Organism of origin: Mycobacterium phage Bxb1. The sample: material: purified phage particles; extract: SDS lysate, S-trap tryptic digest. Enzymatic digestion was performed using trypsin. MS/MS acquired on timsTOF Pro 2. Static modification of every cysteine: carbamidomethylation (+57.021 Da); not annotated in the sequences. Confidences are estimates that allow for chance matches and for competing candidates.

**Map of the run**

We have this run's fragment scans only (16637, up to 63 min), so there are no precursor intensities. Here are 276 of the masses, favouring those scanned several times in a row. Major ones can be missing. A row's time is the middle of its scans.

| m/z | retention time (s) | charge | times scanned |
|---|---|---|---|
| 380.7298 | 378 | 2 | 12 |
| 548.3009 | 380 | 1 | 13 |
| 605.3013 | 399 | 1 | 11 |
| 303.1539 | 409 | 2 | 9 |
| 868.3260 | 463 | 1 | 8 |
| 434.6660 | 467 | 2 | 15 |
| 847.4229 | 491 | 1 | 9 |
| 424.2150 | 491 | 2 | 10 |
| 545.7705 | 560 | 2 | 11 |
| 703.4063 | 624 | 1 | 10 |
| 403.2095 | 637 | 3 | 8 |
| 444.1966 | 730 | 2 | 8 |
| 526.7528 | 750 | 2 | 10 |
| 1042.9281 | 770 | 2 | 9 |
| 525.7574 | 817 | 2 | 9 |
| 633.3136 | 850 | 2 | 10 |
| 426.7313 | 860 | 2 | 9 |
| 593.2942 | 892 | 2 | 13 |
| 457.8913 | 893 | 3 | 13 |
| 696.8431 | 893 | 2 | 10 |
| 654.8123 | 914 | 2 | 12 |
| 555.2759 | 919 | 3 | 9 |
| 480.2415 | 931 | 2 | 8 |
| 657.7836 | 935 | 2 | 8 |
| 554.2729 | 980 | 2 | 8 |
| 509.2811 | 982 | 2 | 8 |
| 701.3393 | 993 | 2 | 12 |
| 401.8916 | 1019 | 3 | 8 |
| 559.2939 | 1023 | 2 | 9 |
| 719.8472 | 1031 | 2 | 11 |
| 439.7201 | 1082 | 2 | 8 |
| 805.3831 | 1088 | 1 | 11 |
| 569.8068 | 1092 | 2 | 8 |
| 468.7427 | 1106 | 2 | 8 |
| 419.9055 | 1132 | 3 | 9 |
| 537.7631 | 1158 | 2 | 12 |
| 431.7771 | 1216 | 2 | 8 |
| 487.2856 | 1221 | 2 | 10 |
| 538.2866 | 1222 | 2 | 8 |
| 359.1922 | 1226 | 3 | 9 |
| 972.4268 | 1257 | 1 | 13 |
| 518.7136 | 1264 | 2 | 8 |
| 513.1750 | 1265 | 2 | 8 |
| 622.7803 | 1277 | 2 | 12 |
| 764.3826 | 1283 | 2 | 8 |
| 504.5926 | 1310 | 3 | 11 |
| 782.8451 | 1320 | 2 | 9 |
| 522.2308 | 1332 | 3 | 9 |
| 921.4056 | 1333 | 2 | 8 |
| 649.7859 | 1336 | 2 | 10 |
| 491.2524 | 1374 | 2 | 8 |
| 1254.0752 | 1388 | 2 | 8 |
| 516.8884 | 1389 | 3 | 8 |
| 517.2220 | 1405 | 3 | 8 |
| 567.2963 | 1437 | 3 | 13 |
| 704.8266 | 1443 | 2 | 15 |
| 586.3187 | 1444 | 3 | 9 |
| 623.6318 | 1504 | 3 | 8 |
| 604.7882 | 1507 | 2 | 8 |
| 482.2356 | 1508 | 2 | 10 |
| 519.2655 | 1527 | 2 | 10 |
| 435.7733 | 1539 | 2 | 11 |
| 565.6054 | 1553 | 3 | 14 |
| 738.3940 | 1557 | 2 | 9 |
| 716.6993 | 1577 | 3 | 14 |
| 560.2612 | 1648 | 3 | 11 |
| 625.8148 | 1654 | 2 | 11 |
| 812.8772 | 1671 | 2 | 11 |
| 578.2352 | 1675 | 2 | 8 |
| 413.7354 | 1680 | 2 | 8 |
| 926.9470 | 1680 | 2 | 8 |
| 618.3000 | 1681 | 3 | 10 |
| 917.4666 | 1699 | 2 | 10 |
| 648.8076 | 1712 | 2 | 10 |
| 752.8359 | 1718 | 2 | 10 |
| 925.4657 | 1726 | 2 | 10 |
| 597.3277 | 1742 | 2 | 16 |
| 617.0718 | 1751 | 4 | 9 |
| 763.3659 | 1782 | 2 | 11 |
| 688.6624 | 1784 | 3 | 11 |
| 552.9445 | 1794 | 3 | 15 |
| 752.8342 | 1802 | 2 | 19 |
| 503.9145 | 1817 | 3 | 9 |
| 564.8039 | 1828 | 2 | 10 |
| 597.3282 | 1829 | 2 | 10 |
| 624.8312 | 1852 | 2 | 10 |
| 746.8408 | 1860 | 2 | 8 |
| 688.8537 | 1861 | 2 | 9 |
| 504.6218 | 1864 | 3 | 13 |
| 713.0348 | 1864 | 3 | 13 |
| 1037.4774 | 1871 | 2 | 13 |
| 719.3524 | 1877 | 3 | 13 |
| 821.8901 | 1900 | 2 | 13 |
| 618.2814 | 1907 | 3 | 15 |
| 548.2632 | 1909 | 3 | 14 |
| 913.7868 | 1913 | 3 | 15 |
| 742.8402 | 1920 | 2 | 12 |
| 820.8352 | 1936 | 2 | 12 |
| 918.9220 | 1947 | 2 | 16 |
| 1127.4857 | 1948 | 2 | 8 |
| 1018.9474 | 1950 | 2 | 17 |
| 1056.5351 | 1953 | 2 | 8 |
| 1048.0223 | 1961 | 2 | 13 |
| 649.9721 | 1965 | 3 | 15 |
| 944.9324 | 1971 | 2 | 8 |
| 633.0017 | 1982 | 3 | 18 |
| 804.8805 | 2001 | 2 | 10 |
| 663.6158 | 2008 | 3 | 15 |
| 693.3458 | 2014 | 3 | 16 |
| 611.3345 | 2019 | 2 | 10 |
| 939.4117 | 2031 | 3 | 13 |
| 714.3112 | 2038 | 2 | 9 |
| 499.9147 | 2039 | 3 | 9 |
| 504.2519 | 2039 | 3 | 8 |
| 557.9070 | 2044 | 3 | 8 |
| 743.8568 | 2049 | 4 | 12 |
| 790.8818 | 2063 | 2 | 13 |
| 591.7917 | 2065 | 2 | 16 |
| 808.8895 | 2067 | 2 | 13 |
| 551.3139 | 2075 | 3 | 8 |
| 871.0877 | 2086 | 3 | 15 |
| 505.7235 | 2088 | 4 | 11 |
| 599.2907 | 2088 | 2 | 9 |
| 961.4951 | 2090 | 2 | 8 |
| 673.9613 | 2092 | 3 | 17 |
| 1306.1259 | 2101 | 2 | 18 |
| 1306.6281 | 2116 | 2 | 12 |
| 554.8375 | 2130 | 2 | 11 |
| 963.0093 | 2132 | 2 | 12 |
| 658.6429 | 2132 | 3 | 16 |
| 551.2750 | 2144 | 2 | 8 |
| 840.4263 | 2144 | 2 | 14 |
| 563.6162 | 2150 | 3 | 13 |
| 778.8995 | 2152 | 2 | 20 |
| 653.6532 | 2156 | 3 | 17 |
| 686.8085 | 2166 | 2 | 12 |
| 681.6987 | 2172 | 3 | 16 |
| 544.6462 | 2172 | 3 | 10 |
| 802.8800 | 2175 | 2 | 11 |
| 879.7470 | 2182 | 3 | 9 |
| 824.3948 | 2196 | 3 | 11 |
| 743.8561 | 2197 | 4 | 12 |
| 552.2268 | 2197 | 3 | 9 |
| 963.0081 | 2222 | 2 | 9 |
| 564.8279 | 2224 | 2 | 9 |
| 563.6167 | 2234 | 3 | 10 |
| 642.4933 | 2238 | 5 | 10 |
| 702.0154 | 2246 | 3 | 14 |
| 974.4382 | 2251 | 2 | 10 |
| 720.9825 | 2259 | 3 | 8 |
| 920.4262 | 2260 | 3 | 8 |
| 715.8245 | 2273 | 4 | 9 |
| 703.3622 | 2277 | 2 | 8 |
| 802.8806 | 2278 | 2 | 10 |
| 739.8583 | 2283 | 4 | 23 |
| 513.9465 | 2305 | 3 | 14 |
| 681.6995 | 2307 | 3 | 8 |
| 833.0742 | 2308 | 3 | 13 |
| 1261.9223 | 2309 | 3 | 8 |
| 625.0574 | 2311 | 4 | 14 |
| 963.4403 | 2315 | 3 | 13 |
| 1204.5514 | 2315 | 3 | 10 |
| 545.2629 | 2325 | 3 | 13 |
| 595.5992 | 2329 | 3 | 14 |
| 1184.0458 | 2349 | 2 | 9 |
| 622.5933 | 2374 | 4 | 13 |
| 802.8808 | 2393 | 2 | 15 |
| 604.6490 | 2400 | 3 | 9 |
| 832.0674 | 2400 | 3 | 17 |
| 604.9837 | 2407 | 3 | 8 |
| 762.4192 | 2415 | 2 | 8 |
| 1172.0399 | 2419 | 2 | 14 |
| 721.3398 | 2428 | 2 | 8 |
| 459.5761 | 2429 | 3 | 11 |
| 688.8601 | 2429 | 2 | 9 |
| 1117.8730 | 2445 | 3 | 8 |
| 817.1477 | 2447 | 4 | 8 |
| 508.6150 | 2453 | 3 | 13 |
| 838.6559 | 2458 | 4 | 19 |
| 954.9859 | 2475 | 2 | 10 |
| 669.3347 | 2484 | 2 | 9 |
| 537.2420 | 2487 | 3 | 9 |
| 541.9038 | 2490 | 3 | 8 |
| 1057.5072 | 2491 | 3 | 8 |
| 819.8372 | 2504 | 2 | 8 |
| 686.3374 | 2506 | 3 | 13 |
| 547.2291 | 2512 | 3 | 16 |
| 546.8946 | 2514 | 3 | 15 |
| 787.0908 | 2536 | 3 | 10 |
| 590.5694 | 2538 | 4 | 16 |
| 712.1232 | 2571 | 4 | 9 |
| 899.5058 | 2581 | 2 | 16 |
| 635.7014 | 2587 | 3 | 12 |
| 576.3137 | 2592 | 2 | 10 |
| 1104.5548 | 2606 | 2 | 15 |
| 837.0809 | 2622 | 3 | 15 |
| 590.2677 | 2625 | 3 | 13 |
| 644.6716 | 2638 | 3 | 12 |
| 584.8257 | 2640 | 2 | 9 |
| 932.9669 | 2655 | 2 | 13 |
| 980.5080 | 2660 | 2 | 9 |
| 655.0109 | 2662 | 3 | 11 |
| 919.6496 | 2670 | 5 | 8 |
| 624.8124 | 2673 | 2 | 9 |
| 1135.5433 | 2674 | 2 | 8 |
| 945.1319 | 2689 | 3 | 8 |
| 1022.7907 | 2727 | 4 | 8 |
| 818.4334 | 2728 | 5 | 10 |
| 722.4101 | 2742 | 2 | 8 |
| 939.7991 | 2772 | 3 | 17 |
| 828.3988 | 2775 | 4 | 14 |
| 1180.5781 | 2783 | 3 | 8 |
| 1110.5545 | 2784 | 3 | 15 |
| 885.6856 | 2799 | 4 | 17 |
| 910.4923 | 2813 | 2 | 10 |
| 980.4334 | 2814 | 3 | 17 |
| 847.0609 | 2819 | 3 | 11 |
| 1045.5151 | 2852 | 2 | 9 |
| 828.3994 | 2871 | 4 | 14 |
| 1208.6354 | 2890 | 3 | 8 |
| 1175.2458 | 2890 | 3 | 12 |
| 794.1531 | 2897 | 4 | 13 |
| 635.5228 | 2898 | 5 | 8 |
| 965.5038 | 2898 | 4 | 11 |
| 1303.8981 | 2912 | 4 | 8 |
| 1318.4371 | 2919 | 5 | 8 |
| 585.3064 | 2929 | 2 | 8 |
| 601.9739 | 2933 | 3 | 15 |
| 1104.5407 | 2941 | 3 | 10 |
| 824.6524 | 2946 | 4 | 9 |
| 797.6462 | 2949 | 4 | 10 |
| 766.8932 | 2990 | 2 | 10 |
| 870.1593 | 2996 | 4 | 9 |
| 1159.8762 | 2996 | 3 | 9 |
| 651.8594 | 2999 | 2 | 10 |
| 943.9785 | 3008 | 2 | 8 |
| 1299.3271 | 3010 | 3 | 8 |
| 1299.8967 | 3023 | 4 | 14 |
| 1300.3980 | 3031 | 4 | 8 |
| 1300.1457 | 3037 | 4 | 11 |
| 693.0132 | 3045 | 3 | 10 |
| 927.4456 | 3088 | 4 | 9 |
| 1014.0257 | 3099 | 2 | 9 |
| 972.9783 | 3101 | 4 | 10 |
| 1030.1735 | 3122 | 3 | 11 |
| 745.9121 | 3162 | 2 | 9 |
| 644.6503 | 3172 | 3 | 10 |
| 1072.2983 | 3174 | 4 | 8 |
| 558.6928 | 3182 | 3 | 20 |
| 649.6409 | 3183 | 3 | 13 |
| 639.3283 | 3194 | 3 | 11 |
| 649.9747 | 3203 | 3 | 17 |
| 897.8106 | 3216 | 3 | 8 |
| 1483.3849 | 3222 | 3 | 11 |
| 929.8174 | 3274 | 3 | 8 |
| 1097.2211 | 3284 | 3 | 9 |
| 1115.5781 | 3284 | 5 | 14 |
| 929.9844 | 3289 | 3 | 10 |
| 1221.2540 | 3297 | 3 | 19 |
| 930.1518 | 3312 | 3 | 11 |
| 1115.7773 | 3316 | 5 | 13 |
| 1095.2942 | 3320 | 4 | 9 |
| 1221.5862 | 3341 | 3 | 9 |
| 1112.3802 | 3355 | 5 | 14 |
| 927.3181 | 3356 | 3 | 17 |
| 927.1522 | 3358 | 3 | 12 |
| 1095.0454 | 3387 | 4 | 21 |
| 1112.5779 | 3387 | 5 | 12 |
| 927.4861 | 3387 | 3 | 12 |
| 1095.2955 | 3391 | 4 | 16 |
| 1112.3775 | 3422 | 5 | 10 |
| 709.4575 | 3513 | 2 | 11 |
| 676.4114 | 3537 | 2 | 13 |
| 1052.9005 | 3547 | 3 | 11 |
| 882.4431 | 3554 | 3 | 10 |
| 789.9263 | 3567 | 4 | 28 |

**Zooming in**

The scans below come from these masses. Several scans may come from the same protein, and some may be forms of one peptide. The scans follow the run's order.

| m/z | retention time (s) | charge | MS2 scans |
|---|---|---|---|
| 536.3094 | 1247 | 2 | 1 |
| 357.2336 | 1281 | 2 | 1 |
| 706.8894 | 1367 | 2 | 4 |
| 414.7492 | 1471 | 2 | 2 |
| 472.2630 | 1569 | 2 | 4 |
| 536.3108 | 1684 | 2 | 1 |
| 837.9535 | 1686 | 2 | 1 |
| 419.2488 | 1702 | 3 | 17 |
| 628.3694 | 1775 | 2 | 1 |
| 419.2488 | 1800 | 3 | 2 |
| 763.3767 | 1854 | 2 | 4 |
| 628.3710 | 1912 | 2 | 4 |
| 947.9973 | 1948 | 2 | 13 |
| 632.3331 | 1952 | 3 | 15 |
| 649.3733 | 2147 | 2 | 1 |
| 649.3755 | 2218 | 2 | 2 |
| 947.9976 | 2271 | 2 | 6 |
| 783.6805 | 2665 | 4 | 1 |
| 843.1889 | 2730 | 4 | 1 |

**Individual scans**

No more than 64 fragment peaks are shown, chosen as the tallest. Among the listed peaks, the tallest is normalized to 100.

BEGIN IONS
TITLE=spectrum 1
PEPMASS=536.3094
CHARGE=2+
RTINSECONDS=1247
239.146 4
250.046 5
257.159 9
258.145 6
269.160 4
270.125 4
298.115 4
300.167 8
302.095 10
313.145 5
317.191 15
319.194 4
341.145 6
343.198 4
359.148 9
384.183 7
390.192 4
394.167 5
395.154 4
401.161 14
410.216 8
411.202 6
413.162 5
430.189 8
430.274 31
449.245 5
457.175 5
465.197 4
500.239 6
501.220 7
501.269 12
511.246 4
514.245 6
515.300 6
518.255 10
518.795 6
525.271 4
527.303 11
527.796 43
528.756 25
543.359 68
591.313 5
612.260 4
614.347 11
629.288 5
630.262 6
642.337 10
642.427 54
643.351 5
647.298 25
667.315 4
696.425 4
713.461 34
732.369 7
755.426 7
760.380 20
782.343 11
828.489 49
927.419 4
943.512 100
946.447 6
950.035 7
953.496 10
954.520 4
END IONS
Interpretation: KDDAVLIAAR (very high)
Ions assigned:
* 300.167 = y3-NH3
* 302.095 = int. DDA
* 317.191 = y3
* 341.145 = b3-H2O
* 401.161 = int. DDAV
* 413.162 = b4-NH3
* 430.189 = b4
* 430.274 = y4
* 511.246 = b5-H2O
* 527.303 = p-H2O 2+
* 527.796 = p-NH3 2+
* 543.359 = y5
* 614.347 = a6
* 642.337 = b6
* 642.427 = y6
* 713.461 = y7
* 755.426 = b7
* 828.489 = y8
* 943.512 = y9

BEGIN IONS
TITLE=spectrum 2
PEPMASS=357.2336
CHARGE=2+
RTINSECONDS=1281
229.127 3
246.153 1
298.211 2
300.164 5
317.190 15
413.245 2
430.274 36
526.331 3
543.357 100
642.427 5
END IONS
Compared with scan 1, this peptide measures about 358.15 Da lighter. The peaks in common include that scan's y3, y4, y5 and y6.
Interpretation: AVLIAAR (very high)
Ions assigned:
* 229.127 = y2-NH3
* 246.153 = y2
* 298.211 = int. LIA
* 300.164 = y3-NH3
* 317.190 = y3
* 413.245 = y4-NH3
* 430.274 = y4
* 526.331 = y5-NH3
* 543.357 = y5
* 642.427 = y6

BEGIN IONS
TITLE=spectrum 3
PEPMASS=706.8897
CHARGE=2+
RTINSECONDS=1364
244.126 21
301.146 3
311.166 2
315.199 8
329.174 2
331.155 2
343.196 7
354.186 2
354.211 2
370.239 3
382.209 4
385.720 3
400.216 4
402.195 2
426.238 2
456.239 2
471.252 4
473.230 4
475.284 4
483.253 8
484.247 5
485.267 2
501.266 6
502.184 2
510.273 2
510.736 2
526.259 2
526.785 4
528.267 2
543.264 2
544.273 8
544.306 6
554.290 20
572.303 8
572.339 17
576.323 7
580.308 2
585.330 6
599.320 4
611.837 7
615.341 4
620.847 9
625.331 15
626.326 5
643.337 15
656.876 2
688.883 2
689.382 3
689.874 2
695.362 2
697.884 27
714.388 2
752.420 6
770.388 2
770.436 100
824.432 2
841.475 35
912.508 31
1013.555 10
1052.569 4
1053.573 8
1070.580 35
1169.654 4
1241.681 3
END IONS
Interpretation: TAAVGTAAPTPSQLK (very high)
Ions assigned:
* 244.126 = b3
* 343.196 = b4
* 382.209 = b5-H2O
* 385.720 = y7 2+
* 400.216 = b5
* 475.284 = y4
* 483.253 = b6-H2O
* 501.266 = b6
* 526.785 = y11-H2O 2+
* 544.306 = a7
* 554.290 = b7-H2O
* 572.303 = b7
* 572.339 = y5
* 576.323 = y12-H2O 2+
* 585.330 = y12 2+
* 611.837 = y13-H2O 2+
* 615.341 = a8
* 620.847 = y13 2+
* 625.331 = b8-H2O
* 643.337 = b8
* 697.884 = p-H2O 2+
* 752.420 = y7-H2O
* 770.436 = y7
* 841.475 = y8
* 912.508 = y9
* 1013.555 = y10
* 1052.569 = y11-H2O
* 1070.580 = y11
* 1169.654 = y12

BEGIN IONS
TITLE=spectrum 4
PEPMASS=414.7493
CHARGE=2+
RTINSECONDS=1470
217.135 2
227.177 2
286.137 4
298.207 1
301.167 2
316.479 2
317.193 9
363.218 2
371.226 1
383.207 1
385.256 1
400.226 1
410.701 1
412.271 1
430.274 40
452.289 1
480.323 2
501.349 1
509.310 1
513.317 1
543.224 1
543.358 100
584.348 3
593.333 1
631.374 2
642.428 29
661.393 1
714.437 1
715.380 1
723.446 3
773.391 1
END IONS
Against scan 2, the neutral mass is about 115.03 Da heavier. The peaks in common include scan 2's y3, y4, y5 and y6.
Interpretation: DAVLIAAR (very high)
Ions assigned:
* 286.137 = b3
* 317.193 = y3
* 430.274 = y4
* 543.358 = y5
* 642.428 = y6

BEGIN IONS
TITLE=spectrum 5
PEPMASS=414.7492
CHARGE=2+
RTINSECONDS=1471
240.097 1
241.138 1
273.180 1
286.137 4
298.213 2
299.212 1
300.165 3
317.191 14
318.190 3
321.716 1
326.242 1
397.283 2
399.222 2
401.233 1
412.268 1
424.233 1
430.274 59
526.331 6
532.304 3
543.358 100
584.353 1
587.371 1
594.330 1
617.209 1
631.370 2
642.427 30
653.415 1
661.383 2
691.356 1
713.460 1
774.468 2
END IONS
The same precursor as scan 4 and at about the same time. The peaks in common include scan 4's b3, y3, y4, y5 and y6.
Interpretation: DAVLIAAR (very high)
Ions assigned:
* 286.137 = b3
* 298.213 = int. LIA
* 300.165 = y3-NH3
* 317.191 = y3
* 321.716 = y6 2+
* 326.242 = int. VLI
* 399.222 = b4
* 430.274 = y4
* 526.331 = y5-NH3
* 543.358 = y5
* 642.427 = y6
* 713.460 = y7

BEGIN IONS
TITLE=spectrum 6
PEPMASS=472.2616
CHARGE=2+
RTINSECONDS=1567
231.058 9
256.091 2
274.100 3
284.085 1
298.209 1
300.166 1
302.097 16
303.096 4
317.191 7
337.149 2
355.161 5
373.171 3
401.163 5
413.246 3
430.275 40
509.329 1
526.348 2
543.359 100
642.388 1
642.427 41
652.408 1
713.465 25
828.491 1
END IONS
Relative to scan 4, the neutral mass is about 115.02 Da heavier. Shared peaks include that scan's y3, y4, y5 and y6. Moved by the same mass: scan 4's b3 to 401.163 (b4 here).
Interpretation: DDAVLIAAR (very high)
Ions assigned:
* 231.058 = b2
* 274.100 = a3
* 284.085 = b3-H2O
* 298.209 = int. LIA
* 300.166 = y3-NH3
* 302.097 = b3
* 317.191 = y3
* 373.171 = a4
* 401.163 = b4
* 413.246 = y4-NH3
* 430.275 = y4
* 543.359 = y5
* 642.427 = y6
* 713.465 = y7
* 828.491 = y8

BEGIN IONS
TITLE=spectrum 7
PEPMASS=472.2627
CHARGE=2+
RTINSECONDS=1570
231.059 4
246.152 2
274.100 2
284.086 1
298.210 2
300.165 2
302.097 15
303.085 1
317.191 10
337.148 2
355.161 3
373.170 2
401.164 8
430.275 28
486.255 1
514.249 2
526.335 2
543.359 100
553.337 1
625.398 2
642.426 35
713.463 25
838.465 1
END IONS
Same precursor as scan 6 and at about the same time. Recurring here: scan 6's b2, b3, b4, y3, y4, y5, y6 and y7.
Interpretation: DDAVLIAAR (very high)
Ions assigned:
* 231.059 = b2
* 246.152 = y2
* 274.100 = a3
* 284.086 = b3-H2O
* 298.210 = int. LIA
* 300.165 = y3-NH3
* 302.097 = b3
* 317.191 = y3
* 373.170 = a4
* 401.164 = b4
* 430.275 = y4
* 486.255 = a5
* 514.249 = b5
* 526.335 = y5-NH3
* 543.359 = y5
* 625.398 = y6-NH3
* 642.426 = y6
* 713.463 = y7

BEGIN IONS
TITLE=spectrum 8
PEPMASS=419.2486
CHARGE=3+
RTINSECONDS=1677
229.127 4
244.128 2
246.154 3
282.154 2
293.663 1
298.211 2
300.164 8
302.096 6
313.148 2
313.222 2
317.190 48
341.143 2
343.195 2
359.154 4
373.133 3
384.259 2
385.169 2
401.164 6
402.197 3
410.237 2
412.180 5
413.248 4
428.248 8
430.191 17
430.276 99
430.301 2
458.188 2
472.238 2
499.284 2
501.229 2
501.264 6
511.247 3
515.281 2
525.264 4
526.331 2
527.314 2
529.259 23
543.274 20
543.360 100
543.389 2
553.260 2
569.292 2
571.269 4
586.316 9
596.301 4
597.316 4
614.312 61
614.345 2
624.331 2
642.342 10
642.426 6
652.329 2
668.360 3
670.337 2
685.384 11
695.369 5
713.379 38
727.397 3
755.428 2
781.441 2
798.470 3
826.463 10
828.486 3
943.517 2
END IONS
Relative to scan 1, this peptide measures about 184.12 Da heavier. The peaks in common include scan 1's y3, y4, y5, y6, y8 and y9. Shifted by that mass: that scan's b4 to 614.312 (b6 here), b6 to 826.463 (b8 here).
Interpretation: ALKDDAVLIAAR (very high)
Ions assigned:
* 229.127 = y2-NH3
* 244.128 = int. KD
* 246.154 = y2
* 298.211 = int. LIA
* 300.164 = y3-NH3
* 302.096 = int. DDA
* 313.222 = b3
* 317.190 = y3
* 359.154 = int. KDD
* 401.164 = int. DDAV
* 410.237 = b4-H2O
* 413.248 = p-H2O 3+
* 428.248 = b4
* 430.191 = int. KDDA
* 430.276 = y4
* 472.238 = int. LKDD
* 515.281 = a5
* 525.264 = b5-H2O
* 526.331 = y5-NH3
* 543.274 = b5
* 543.360 = y5
* 586.316 = a6
* 596.301 = b6-H2O
* 614.312 = b6
* 642.426 = y6
* 685.384 = a7
* 695.369 = b7-H2O
* 713.379 = b7
* 798.470 = a8
* 826.463 = b8
* 828.486 = y8
* 943.517 = y9

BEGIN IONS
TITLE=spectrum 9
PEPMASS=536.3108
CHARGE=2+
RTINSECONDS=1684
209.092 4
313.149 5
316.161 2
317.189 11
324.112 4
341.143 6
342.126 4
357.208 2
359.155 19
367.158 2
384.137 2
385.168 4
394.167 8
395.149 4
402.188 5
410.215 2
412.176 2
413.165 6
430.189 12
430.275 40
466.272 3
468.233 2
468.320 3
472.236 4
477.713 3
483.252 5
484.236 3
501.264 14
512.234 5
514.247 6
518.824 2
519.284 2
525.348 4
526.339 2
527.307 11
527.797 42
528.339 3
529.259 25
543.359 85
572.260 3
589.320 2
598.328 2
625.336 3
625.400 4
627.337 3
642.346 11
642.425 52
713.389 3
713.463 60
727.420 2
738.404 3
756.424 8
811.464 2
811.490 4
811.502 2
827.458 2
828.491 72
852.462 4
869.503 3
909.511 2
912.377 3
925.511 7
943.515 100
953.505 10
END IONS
The same precursor as scan 1, but 7 min later. Shared peaks include that scan's b6, y3, y4, y5, y6, y7, y8 and y9.
Interpretation: KDDAVLIAAR (very high)
Ions assigned:
* 317.189 = y3
* 341.143 = b3-H2O
* 342.126 = b3-NH3
* 359.155 = b3
* 412.176 = b4-H2O
* 413.165 = b4-NH3
* 430.189 = b4
* 430.275 = y4
* 501.264 = a5
* 512.234 = b5-NH3
* 527.307 = p-H2O 2+
* 527.797 = p-NH3 2+
* 529.259 = b5
* 543.359 = y5
* 625.400 = y6-NH3
* 642.346 = b6
* 642.425 = y6
* 713.463 = y7
* 738.404 = b7-NH3
* 811.464 = y8-NH3
* 828.491 = y8
* 925.511 = y9-H2O
* 943.515 = y9

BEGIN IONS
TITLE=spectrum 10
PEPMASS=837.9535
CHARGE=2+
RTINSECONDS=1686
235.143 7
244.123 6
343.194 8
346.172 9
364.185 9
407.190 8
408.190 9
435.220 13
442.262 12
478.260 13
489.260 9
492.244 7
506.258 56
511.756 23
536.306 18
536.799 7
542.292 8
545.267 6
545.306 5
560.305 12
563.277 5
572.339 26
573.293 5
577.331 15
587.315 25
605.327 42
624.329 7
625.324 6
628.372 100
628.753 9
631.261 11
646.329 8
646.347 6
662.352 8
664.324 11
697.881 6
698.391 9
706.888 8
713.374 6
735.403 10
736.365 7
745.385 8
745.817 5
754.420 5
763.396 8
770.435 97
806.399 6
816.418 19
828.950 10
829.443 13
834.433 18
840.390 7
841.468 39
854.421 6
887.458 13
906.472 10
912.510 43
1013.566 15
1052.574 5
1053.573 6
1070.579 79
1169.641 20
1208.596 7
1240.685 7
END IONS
Relative to scan 3, this peptide measures about 262.13 Da heavier. Shared peaks include scan 3's y5, y7, y8, y9, y10, y11 and y12. Shifted by that mass: scan 3's b3 to 506.258 (b5 here), b4 to 605.327 (b6 here), b5 to 662.352 (b7 here), b6 to 763.396 (b8 here), b7 to 834.433 (b9 here).
Interpretation: VYTAAVGTAAPTPSQLK (very high)
Ions assigned:
* 235.143 = a2
* 343.194 = int. TAAV
* 346.172 = b3-H2O
* 364.185 = b3
* 407.190 = int. YTAA
* 435.220 = b4
* 506.258 = b5
* 572.339 = y5
* 577.331 = a6
* 587.315 = b6-H2O
* 605.327 = b6
* 624.329 = int. PTPSQL
* 662.352 = b7
* 697.881 = y15-H2O 2+
* 706.888 = y15 2+
* 735.403 = a8
* 745.385 = b8-H2O
* 763.396 = b8
* 770.435 = y7
* 816.418 = b9-H2O
* 828.950 = p-H2O 2+
* 829.443 = p-NH3 2+
* 834.433 = b9
* 841.468 = y8
* 887.458 = b10-H2O
* 912.510 = y9
* 1013.566 = y10
* 1052.574 = y11-H2O
* 1053.573 = y11-H2O M+1
* 1070.579 = y11
* 1169.641 = y12
* 1240.685 = y13

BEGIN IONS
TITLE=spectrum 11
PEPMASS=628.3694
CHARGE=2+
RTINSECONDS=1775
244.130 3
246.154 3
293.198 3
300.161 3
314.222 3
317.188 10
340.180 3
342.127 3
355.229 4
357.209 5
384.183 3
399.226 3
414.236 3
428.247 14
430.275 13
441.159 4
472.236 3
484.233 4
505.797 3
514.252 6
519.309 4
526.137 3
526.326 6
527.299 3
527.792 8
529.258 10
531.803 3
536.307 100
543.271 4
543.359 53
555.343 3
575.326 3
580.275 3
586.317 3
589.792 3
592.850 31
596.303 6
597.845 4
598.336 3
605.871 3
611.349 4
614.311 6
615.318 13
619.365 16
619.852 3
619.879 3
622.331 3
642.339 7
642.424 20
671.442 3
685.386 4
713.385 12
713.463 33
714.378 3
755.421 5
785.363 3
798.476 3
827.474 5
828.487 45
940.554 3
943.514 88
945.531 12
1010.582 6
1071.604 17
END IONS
The same neutral mass as scan 8, in a different charge state, but 2 min later. The peaks in common include scan 8's b7, y2, y3, y4, y5, y6, y8 and y9.
Interpretation: ALKDDAVLIAAR (very high)
Ions assigned:
* 244.130 = int. KD
* 246.154 = y2
* 300.161 = y3-NH3
* 317.188 = y3
* 357.209 = int. LKD
* 428.247 = b4
* 430.275 = y4
* 472.236 = int. LKDD
* 505.797 = b10 2+
* 526.326 = y5-NH3
* 527.299 = y10-H2O 2+
* 527.792 = y10-NH3 2+
* 536.307 = y10 2+
* 543.271 = b5
* 543.359 = y5
* 586.317 = a6
* 592.850 = y11 2+
* 596.303 = b6-H2O
* 614.311 = b6
* 619.365 = p-H2O 2+
* 619.852 = p-NH3 2+
* 642.424 = y6
* 685.386 = a7
* 713.385 = b7
* 713.463 = y7
* 828.487 = y8
* 943.514 = y9
* 1010.582 = b10
* 1071.604 = y10

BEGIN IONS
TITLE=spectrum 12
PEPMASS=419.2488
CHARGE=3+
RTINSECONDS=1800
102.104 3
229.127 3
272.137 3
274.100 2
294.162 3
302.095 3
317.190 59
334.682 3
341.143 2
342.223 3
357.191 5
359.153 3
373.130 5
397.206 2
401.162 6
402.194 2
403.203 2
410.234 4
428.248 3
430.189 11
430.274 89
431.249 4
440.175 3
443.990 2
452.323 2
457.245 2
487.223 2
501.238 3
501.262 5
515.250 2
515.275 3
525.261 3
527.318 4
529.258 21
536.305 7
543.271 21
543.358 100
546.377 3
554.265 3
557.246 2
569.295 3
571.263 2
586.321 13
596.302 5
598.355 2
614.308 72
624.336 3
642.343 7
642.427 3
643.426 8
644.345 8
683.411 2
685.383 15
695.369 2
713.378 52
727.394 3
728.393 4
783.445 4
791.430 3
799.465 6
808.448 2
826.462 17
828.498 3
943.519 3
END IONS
The same neutral mass as scan 11, at another charge and at about the same time. The peaks in common include scan 11's b7, y3, y4, y5, y6, y8, y9 and y10 2+.
Interpretation: ALKDDAVLIAAR (very high)
Ions assigned:
* 229.127 = y2-NH3
* 272.137 = b5 2+
* 302.095 = int. DDA
* 317.190 = y3
* 357.191 = b7 2+
* 359.153 = int. KDD
* 401.162 = int. DDAV
* 410.234 = b4-H2O
* 428.248 = b4
* 430.189 = int. KDDA
* 430.274 = y4
* 515.275 = a5
* 525.261 = b5-H2O
* 536.305 = y10 2+
* 543.271 = b5
* 543.358 = y5
* 596.302 = b6-H2O
* 614.308 = b6
* 642.427 = y6
* 685.383 = a7
* 695.369 = b7-H2O
* 713.378 = b7
* 808.448 = b8-H2O
* 826.462 = b8
* 828.498 = y8
* 943.519 = y9

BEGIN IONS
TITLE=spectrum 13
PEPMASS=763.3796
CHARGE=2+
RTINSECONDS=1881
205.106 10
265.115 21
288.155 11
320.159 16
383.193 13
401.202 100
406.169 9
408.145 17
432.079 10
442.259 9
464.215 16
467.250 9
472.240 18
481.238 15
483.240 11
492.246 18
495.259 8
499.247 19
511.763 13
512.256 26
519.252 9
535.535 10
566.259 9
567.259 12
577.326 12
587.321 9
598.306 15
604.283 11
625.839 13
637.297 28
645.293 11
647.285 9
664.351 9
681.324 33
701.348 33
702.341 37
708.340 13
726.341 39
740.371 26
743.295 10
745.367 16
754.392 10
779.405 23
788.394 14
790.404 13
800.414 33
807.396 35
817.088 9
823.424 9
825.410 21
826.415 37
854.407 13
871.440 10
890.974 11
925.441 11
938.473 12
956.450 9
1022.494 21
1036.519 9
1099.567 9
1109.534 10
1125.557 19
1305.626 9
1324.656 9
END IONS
Interpretation: GYVYTAAVGTAAPTPS (high)
Ions assigned:
* 320.159 = b3
* 383.193 = y4-H2O
* 401.202 = y4
* 472.240 = y5
* 566.259 = b5-H2O
* 637.297 = b6-H2O
* 701.348 = y8
* 708.340 = b7-H2O
* 726.341 = b7
* 800.414 = y9
* 807.396 = b8-H2O
* 825.410 = b8
* 871.440 = y10
* 1036.519 = b11-H2O
* 1125.557 = b12
* 1305.626 = b14-H2O

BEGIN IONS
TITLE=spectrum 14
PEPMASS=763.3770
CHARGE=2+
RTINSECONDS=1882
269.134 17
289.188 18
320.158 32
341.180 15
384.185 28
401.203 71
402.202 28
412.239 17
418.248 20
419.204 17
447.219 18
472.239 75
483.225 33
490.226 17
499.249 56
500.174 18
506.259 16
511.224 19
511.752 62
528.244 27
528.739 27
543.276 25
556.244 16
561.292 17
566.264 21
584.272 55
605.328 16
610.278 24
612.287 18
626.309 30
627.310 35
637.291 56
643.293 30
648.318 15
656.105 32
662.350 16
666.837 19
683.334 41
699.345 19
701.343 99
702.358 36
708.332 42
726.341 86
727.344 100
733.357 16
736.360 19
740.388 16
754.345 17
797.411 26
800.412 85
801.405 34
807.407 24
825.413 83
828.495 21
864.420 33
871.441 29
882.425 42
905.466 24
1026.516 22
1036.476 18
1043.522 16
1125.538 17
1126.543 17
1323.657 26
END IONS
Same precursor as scan 13 and at about the same time. Recurring here: that scan's b7, b8, b12, y4, y5, y8, y9 and y10.
Interpretation: GYVYTAAVGTAAPTPS (very high)
Ions assigned:
* 320.158 = b3
* 341.180 = int. TAAP
* 401.203 = y4
* 472.239 = y5
* 483.225 = b4
* 543.276 = y6
* 566.264 = b5-H2O
* 584.272 = b5
* 626.309 = y7-H2O
* 637.291 = b6-H2O
* 683.334 = y8-H2O
* 701.343 = y8
* 708.332 = b7-H2O
* 726.341 = b7
* 797.411 = a8
* 800.412 = y9
* 807.407 = b8-H2O
* 825.413 = b8
* 864.420 = b9-H2O
* 871.441 = y10
* 882.425 = b9
* 1043.522 = y12
* 1125.538 = b12
* 1126.543 = b12 M+1
* 1323.657 = b14

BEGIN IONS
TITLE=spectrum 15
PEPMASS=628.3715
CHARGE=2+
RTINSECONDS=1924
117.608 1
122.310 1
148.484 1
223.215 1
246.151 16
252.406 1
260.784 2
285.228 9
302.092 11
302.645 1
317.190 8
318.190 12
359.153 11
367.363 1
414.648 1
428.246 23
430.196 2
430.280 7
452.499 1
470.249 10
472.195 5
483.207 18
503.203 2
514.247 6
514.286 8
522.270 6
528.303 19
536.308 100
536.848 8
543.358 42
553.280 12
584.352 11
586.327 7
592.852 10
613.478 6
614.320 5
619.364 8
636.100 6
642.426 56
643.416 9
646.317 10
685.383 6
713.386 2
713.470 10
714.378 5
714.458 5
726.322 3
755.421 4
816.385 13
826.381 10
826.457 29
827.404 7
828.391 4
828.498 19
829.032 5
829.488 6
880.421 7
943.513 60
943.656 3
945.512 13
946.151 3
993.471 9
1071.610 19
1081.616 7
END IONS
The same neutral mass as scan 12, at another charge, but 2 min later. Shared peaks include that scan's b8, y3, y4, y5, y6, y8, y9 and y10 2+.
Interpretation: ALKDDAVLIAAR (very high)
Ions assigned:
* 246.151 = y2
* 285.228 = a3
* 317.190 = y3
* 359.153 = int. KDD
* 428.246 = b4
* 430.280 = y4
* 536.308 = y10 2+
* 543.358 = y5
* 584.352 = y11-NH3 2+
* 592.852 = y11 2+
* 614.320 = b6
* 619.364 = p-H2O 2+
* 642.426 = y6
* 685.383 = a7
* 713.386 = b7
* 713.470 = y7
* 826.457 = b8
* 828.498 = y8
* 943.513 = y9
* 1071.610 = y10
* 1081.616 = b11

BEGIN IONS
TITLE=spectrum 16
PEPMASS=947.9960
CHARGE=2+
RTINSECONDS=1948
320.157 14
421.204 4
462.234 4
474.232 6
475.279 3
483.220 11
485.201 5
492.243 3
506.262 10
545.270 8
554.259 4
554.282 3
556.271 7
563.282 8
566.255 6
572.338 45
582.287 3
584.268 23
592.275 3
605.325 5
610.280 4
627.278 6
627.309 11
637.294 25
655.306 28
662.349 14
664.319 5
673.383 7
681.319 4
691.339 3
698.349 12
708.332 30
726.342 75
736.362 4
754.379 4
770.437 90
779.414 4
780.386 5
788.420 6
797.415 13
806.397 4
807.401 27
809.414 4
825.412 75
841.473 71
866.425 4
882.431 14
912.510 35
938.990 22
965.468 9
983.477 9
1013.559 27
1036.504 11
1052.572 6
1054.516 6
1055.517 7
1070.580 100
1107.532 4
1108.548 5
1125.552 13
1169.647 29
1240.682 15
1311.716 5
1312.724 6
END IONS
Compared with scan 10, the neutral mass is about 220.09 Da heavier. Recurring here: that scan's y5, y7, y8, y9, y10, y11, y12 and y13. Moved by the same mass: that scan's b3 to 584.268 (b5 here), b4 to 655.306 (b6 here), b5 to 726.342 (b7 here), b6 to 825.412 (b8 here), b7 to 882.431 (b9 here).
Interpretation: GYVYTAAVGTAAPTPSQLK (very high)
Ions assigned:
* 320.157 = b3
* 483.220 = b4
* 556.271 = a5
* 566.255 = b5-H2O
* 572.338 = y5
* 584.268 = b5
* 627.309 = a6
* 637.294 = b6-H2O
* 655.306 = b6
* 673.383 = y6
* 698.349 = a7
* 708.332 = b7-H2O
* 726.342 = b7
* 770.437 = y7
* 779.414 = y16-H2O 2+
* 788.420 = y16 2+
* 797.415 = a8
* 807.401 = b8-H2O
* 825.412 = b8
* 841.473 = y8
* 882.431 = b9
* 912.510 = y9
* 938.990 = p-H2O 2+
* 965.468 = b10-H2O
* 983.477 = b10
* 1013.559 = y10
* 1036.504 = b11-H2O
* 1052.572 = y11-H2O
* 1054.516 = b11
* 1055.517 = b11 M+1
* 1070.580 = y11
* 1107.532 = b12-H2O
* 1125.552 = b12
* 1169.647 = y12
* 1240.682 = y13
* 1311.716 = y14
* 1312.724 = y14 M+1

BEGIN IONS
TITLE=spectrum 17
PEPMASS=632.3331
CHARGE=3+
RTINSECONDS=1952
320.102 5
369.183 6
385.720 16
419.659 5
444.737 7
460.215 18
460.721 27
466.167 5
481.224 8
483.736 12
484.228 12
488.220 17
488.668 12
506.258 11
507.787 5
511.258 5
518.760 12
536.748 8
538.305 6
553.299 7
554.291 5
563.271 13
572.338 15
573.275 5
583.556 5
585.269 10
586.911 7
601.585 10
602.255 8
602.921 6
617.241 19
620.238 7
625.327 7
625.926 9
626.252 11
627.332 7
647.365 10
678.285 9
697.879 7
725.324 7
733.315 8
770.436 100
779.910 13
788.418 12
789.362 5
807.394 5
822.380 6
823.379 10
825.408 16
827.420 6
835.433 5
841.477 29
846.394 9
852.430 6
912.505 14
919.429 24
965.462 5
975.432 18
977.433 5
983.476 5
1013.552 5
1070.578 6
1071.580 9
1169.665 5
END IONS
Same neutral mass as scan 16, at another charge and at about the same time. The peaks in common include that scan's b10, y5, y7, y8, y9, y10, y11 and y16 2+.
Interpretation: GYVYTAAVGTAAPTPSQLK (high)
Ions assigned:
* 385.720 = y7 2+
* 572.338 = y5
* 647.365 = y14-H2O 2+
* 697.879 = y15-H2O 2+
* 770.436 = y7
* 779.910 = y16-NH3 2+
* 788.418 = y16 2+
* 807.394 = b8-H2O
* 825.408 = b8
* 841.477 = y8
* 912.505 = y9
* 965.462 = b10-H2O
* 983.476 = b10
* 1013.552 = y10
* 1070.578 = y11

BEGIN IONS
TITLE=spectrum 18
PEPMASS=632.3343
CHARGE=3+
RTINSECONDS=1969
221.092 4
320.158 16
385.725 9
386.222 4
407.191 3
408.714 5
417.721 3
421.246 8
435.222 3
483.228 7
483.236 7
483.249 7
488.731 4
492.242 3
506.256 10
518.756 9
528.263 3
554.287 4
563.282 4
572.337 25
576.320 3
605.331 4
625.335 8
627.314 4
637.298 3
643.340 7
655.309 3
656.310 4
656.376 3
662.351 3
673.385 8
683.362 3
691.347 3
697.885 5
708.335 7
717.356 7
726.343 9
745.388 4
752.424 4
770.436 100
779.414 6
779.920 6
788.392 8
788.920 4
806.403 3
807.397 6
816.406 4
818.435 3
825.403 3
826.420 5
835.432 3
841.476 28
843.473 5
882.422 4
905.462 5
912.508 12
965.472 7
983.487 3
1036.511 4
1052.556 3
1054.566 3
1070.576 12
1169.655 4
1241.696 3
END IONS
Same precursor as scan 17 and at about the same time. Shared peaks include that scan's b8, b10, y5, y7, y7 2+, y8, y9 and y11.
Interpretation: GYVYTAAVGTAAPTPSQLK (very high)
Ions assigned:
* 221.092 = b2
* 320.158 = b3
* 385.725 = y7 2+
* 407.191 = int. YTAA
* 421.246 = y8 2+
* 435.222 = int. VYTA
* 483.228 = b4
* 572.337 = y5
* 576.320 = y12-H2O 2+
* 627.314 = a6
* 637.298 = b6-H2O
* 655.309 = b6
* 656.376 = y14 2+
* 673.385 = y6
* 697.885 = y15-H2O 2+
* 708.335 = b7-H2O
* 726.343 = b7
* 752.424 = y7-H2O
* 770.436 = y7
* 779.414 = y16-H2O 2+
* 779.920 = y16-NH3 2+
* 807.397 = b8-H2O
* 825.403 = b8
* 841.476 = y8
* 882.422 = b9
* 912.508 = y9
* 965.472 = b10-H2O
* 983.487 = b10
* 1036.511 = b11-H2O
* 1052.556 = y11-H2O
* 1070.576 = y11
* 1169.655 = y12

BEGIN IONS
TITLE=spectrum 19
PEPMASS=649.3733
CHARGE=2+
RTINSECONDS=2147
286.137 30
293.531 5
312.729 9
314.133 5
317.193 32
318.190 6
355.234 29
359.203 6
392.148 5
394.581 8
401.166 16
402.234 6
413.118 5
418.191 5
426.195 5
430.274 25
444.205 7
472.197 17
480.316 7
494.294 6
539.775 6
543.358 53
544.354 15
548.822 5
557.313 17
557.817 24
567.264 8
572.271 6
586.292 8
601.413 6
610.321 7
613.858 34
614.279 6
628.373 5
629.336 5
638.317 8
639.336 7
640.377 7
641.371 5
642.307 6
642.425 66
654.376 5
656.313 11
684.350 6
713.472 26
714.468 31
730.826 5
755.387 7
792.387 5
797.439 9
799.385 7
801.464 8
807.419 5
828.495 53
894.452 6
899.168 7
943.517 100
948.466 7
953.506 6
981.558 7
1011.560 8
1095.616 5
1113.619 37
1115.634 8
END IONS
Against scan 15, the neutral mass is about 42.00 Da heavier. The peaks in common include scan 15's y3, y4, y5, y6, y7, y8 and y9. Moved by the same mass, divided by the ion's charge: scan 15's b6 to 656.313, b7 to 755.387, y10 to 1113.619, y10 2+ to 557.313, y11 2+ to 613.858.
Interpretation: ALK(ac)DDAVLIAAR (very high)
Ions assigned:
* 286.137 = int. K(ac)D
* 317.193 = y3
* 355.234 = b3
* 401.166 = int. K(ac)DD
* 430.274 = y4
* 543.358 = y5
* 557.313 = y10 2+
* 613.858 = y11 2+
* 638.317 = b6-H2O
* 640.377 = p-H2O 2+
* 642.425 = y6
* 656.313 = b6
* 713.472 = y7
* 755.387 = b7
* 828.495 = y8
* 943.517 = y9
* 981.558 = b9
* 1095.616 = y10-H2O
* 1113.619 = y10

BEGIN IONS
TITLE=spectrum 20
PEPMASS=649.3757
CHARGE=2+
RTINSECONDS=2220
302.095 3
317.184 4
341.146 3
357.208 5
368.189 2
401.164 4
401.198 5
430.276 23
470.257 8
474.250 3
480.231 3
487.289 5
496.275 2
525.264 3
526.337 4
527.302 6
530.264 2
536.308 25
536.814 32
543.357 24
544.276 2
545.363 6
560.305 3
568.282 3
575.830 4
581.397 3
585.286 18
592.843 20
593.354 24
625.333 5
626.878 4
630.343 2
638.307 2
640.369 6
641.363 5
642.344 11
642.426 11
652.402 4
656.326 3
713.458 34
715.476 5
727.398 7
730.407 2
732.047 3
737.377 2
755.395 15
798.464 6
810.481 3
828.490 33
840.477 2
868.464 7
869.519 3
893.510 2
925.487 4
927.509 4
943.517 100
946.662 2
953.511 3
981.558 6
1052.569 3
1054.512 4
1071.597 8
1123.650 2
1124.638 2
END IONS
The same precursor as scan 19. A modification may sit on another residue here, which would move the fragments between the two sites. The peaks in common include that scan's b7, b9, y4, y5, y6, y7, y8 and y9.
Interpretation: (ac)-ALKDDAVLIAAR (very high)
Ions assigned:
* 302.095 = int. DDA
* 401.164 = int. DDAV
* 430.276 = y4
* 470.257 = b4
* 526.337 = y5-NH3
* 527.302 = y10-H2O 2+
* 536.308 = y10 2+
* 536.814 = y10 2+ M+1
* 543.357 = y5
* 585.286 = b5
* 592.843 = y11 2+
* 638.307 = b6-H2O
* 640.369 = p-H2O 2+
* 642.426 = y6
* 656.326 = b6
* 713.458 = y7
* 727.398 = a7
* 737.377 = b7-H2O
* 755.395 = b7
* 810.481 = y8-H2O
* 828.490 = y8
* 840.477 = a8
* 868.464 = b8
* 943.517 = y9
* 981.558 = b9
* 1071.597 = y10

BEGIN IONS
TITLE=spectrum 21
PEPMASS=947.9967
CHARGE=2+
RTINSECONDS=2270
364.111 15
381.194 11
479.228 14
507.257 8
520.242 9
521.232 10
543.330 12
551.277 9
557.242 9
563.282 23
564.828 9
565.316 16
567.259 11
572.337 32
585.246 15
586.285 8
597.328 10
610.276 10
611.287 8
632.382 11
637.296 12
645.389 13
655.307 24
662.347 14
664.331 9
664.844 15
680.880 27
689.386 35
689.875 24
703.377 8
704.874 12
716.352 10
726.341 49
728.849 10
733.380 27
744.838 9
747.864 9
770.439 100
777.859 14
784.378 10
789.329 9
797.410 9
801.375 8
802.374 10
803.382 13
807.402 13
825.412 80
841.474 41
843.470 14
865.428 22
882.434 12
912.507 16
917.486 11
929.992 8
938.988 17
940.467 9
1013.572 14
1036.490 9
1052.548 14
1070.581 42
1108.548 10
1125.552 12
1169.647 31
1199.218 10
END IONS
The same neutral mass as scan 17, in a different charge state, but 5 min later. Shared peaks include that scan's b8, y5, y7, y8, y9 and y11.
Interpretation: GYVYTAAVGTAAPTPSQLK (high)
Ions assigned:
* 572.337 = y5
* 637.296 = b6-H2O
* 655.307 = b6
* 726.341 = b7
* 770.439 = y7
* 807.402 = b8-H2O
* 825.412 = b8
* 841.474 = y8
* 882.434 = b9
* 912.507 = y9
* 938.988 = p-H2O 2+
* 1070.581 = y11
* 1125.552 = b12
* 1169.647 = y12

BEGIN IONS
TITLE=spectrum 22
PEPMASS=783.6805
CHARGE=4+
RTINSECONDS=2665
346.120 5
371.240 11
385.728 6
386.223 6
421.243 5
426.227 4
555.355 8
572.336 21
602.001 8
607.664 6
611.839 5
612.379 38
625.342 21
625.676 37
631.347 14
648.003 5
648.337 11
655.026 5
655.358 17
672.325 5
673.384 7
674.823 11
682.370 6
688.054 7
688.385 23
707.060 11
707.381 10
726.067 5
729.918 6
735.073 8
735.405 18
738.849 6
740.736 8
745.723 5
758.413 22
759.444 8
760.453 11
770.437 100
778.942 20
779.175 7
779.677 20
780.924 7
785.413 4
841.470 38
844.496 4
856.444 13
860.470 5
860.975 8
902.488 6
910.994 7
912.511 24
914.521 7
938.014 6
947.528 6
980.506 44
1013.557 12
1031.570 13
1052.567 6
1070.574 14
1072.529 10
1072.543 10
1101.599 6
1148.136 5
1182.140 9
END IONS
Against scan 18, this peptide measures about 1236.71 Da heavier. Shared peaks include scan 18's y5, y6, y7, y7 2+, y8, y8 2+, y9 and y11.
Interpretation: ALKDDAVLIAARGYVYTAAVGTAAPTPSQLK (high)
Ions assigned:
* 385.728 = y7 2+
* 421.243 = y8 2+
* 572.336 = y5
* 607.664 = b17 3+
* 611.839 = y13-H2O 2+
* 631.347 = b18 3+
* 655.026 = b19 3+
* 673.384 = y6
* 688.054 = b20 3+
* 707.060 = b21 3+
* 740.736 = b22 3+
* 770.437 = y7
* 778.942 = b15 2+
* 779.175 = p-H2O 4+
* 841.470 = y8
* 860.470 = b16 2+
* 860.975 = b16 2+ M+1
* 902.488 = b17-NH3 2+
* 910.994 = b17 2+
* 912.511 = y9
* 938.014 = b18-NH3 2+
* 1013.557 = y10
* 1031.570 = b20 2+
* 1052.567 = y11-H2O
* 1070.574 = y11
* 1101.599 = b22-H2O 2+

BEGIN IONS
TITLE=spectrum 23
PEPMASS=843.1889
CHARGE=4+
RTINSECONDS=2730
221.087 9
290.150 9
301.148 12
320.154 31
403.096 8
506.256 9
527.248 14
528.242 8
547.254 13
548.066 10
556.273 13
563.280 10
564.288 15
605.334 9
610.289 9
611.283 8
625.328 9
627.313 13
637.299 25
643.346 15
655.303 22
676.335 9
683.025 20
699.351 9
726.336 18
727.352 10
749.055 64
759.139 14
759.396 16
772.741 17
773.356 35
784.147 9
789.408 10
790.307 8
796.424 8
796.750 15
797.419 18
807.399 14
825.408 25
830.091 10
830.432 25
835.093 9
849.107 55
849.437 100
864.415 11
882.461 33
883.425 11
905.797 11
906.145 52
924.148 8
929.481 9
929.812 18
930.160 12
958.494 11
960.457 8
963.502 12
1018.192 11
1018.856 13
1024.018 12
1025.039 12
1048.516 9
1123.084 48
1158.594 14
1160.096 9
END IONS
Relative to scan 18, the neutral mass is about 1474.75 Da heavier. Recurring here: that scan's b2, b3, b6, b7 and b8. Moved by the same mass, divided by the ion's charge: scan 18's y7 2+ to 1123.084 (y19 2+ here), y8 2+ to 1158.594 (y20 2+ here).
Interpretation: GYVYTAAVGTAAPTPSQLKLIDLEHPEAWDR (high)
Ions assigned:
* 221.087 = b2
* 290.150 = y2
* 301.148 = int. GTAA
* 320.154 = b3
* 527.248 = int. YVYT
* 547.254 = y4
* 627.313 = a6
* 637.299 = b6-H2O
* 655.303 = b6
* 683.025 = y17 3+
* 726.336 = b7
* 749.055 = y19 3+
* 772.741 = y20 3+
* 773.356 = y6
* 796.424 = y21 3+
* 807.399 = b8-H2O
* 825.408 = b8
* 830.091 = y22 3+
* 830.432 = y22 3+ M+1
* 849.107 = y23 3+
* 849.437 = y23 3+ M+1
* 864.415 = b9-H2O
* 905.797 = y25 3+
* 929.481 = y26 3+
* 929.812 = y26 3+ M+1
* 1024.018 = y17 2+
* 1123.084 = y19 2+
* 1158.594 = y20 2+

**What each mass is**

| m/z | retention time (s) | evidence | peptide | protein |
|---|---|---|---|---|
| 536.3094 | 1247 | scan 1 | KDDAVLIAAR | Major tail protein (Q9B0A2) |
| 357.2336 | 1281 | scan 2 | AVLIAAR | Major tail protein (Q9B0A2) |
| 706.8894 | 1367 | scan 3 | TAAVGTAAPTPSQLK | Major tail protein (Q9B0A2) |
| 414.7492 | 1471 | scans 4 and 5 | DAVLIAAR | Major tail protein (Q9B0A2) |
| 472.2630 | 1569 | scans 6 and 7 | DDAVLIAAR | Major tail protein (Q9B0A2) |
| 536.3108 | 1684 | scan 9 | KDDAVLIAAR | Major tail protein (Q9B0A2) |
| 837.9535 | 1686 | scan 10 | VYTAAVGTAAPTPSQLK | Major tail protein (Q9B0A2) |
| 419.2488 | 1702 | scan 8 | ALKDDAVLIAAR | Major tail protein (Q9B0A2) |
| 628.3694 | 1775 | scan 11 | ALKDDAVLIAAR | Major tail protein (Q9B0A2) |
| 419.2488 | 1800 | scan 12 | ALKDDAVLIAAR | Major tail protein (Q9B0A2) |
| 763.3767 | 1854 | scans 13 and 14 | GYVYTAAVGTAAPTPS | Major tail protein (Q9B0A2) |
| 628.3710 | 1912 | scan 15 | ALKDDAVLIAAR | Major tail protein (Q9B0A2) |
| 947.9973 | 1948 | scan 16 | GYVYTAAVGTAAPTPSQLK | Major tail protein (Q9B0A2) |
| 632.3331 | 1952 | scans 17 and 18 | GYVYTAAVGTAAPTPSQLK | Major tail protein (Q9B0A2) |
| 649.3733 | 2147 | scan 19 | ALK(ac)DDAVLIAAR | Major tail protein (Q9B0A2) |
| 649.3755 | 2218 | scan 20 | (ac)-ALKDDAVLIAAR | Major tail protein (Q9B0A2) |
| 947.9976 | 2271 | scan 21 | GYVYTAAVGTAAPTPSQLK | Major tail protein (Q9B0A2) |
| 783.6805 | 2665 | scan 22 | ALKDDAVLIAARGYVYTAAVGTAAPTPSQLK | Major tail protein (Q9B0A2) |
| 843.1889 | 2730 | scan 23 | GYVYTAAVGTAAPTPSQLKLIDLEHPEAWDR | Major tail protein (Q9B0A2) |

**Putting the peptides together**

- Scans 1, 2, 3, 4, 5, 6, 7, 8, 9, 10, 11, 12, 13, 14, 15, 16, 17, 18, 19, 20, 21, 22 and 23: 11 peptides of Major tail protein (19, Q9B0A2). These scans cover residues 2-44 of its 283 residues.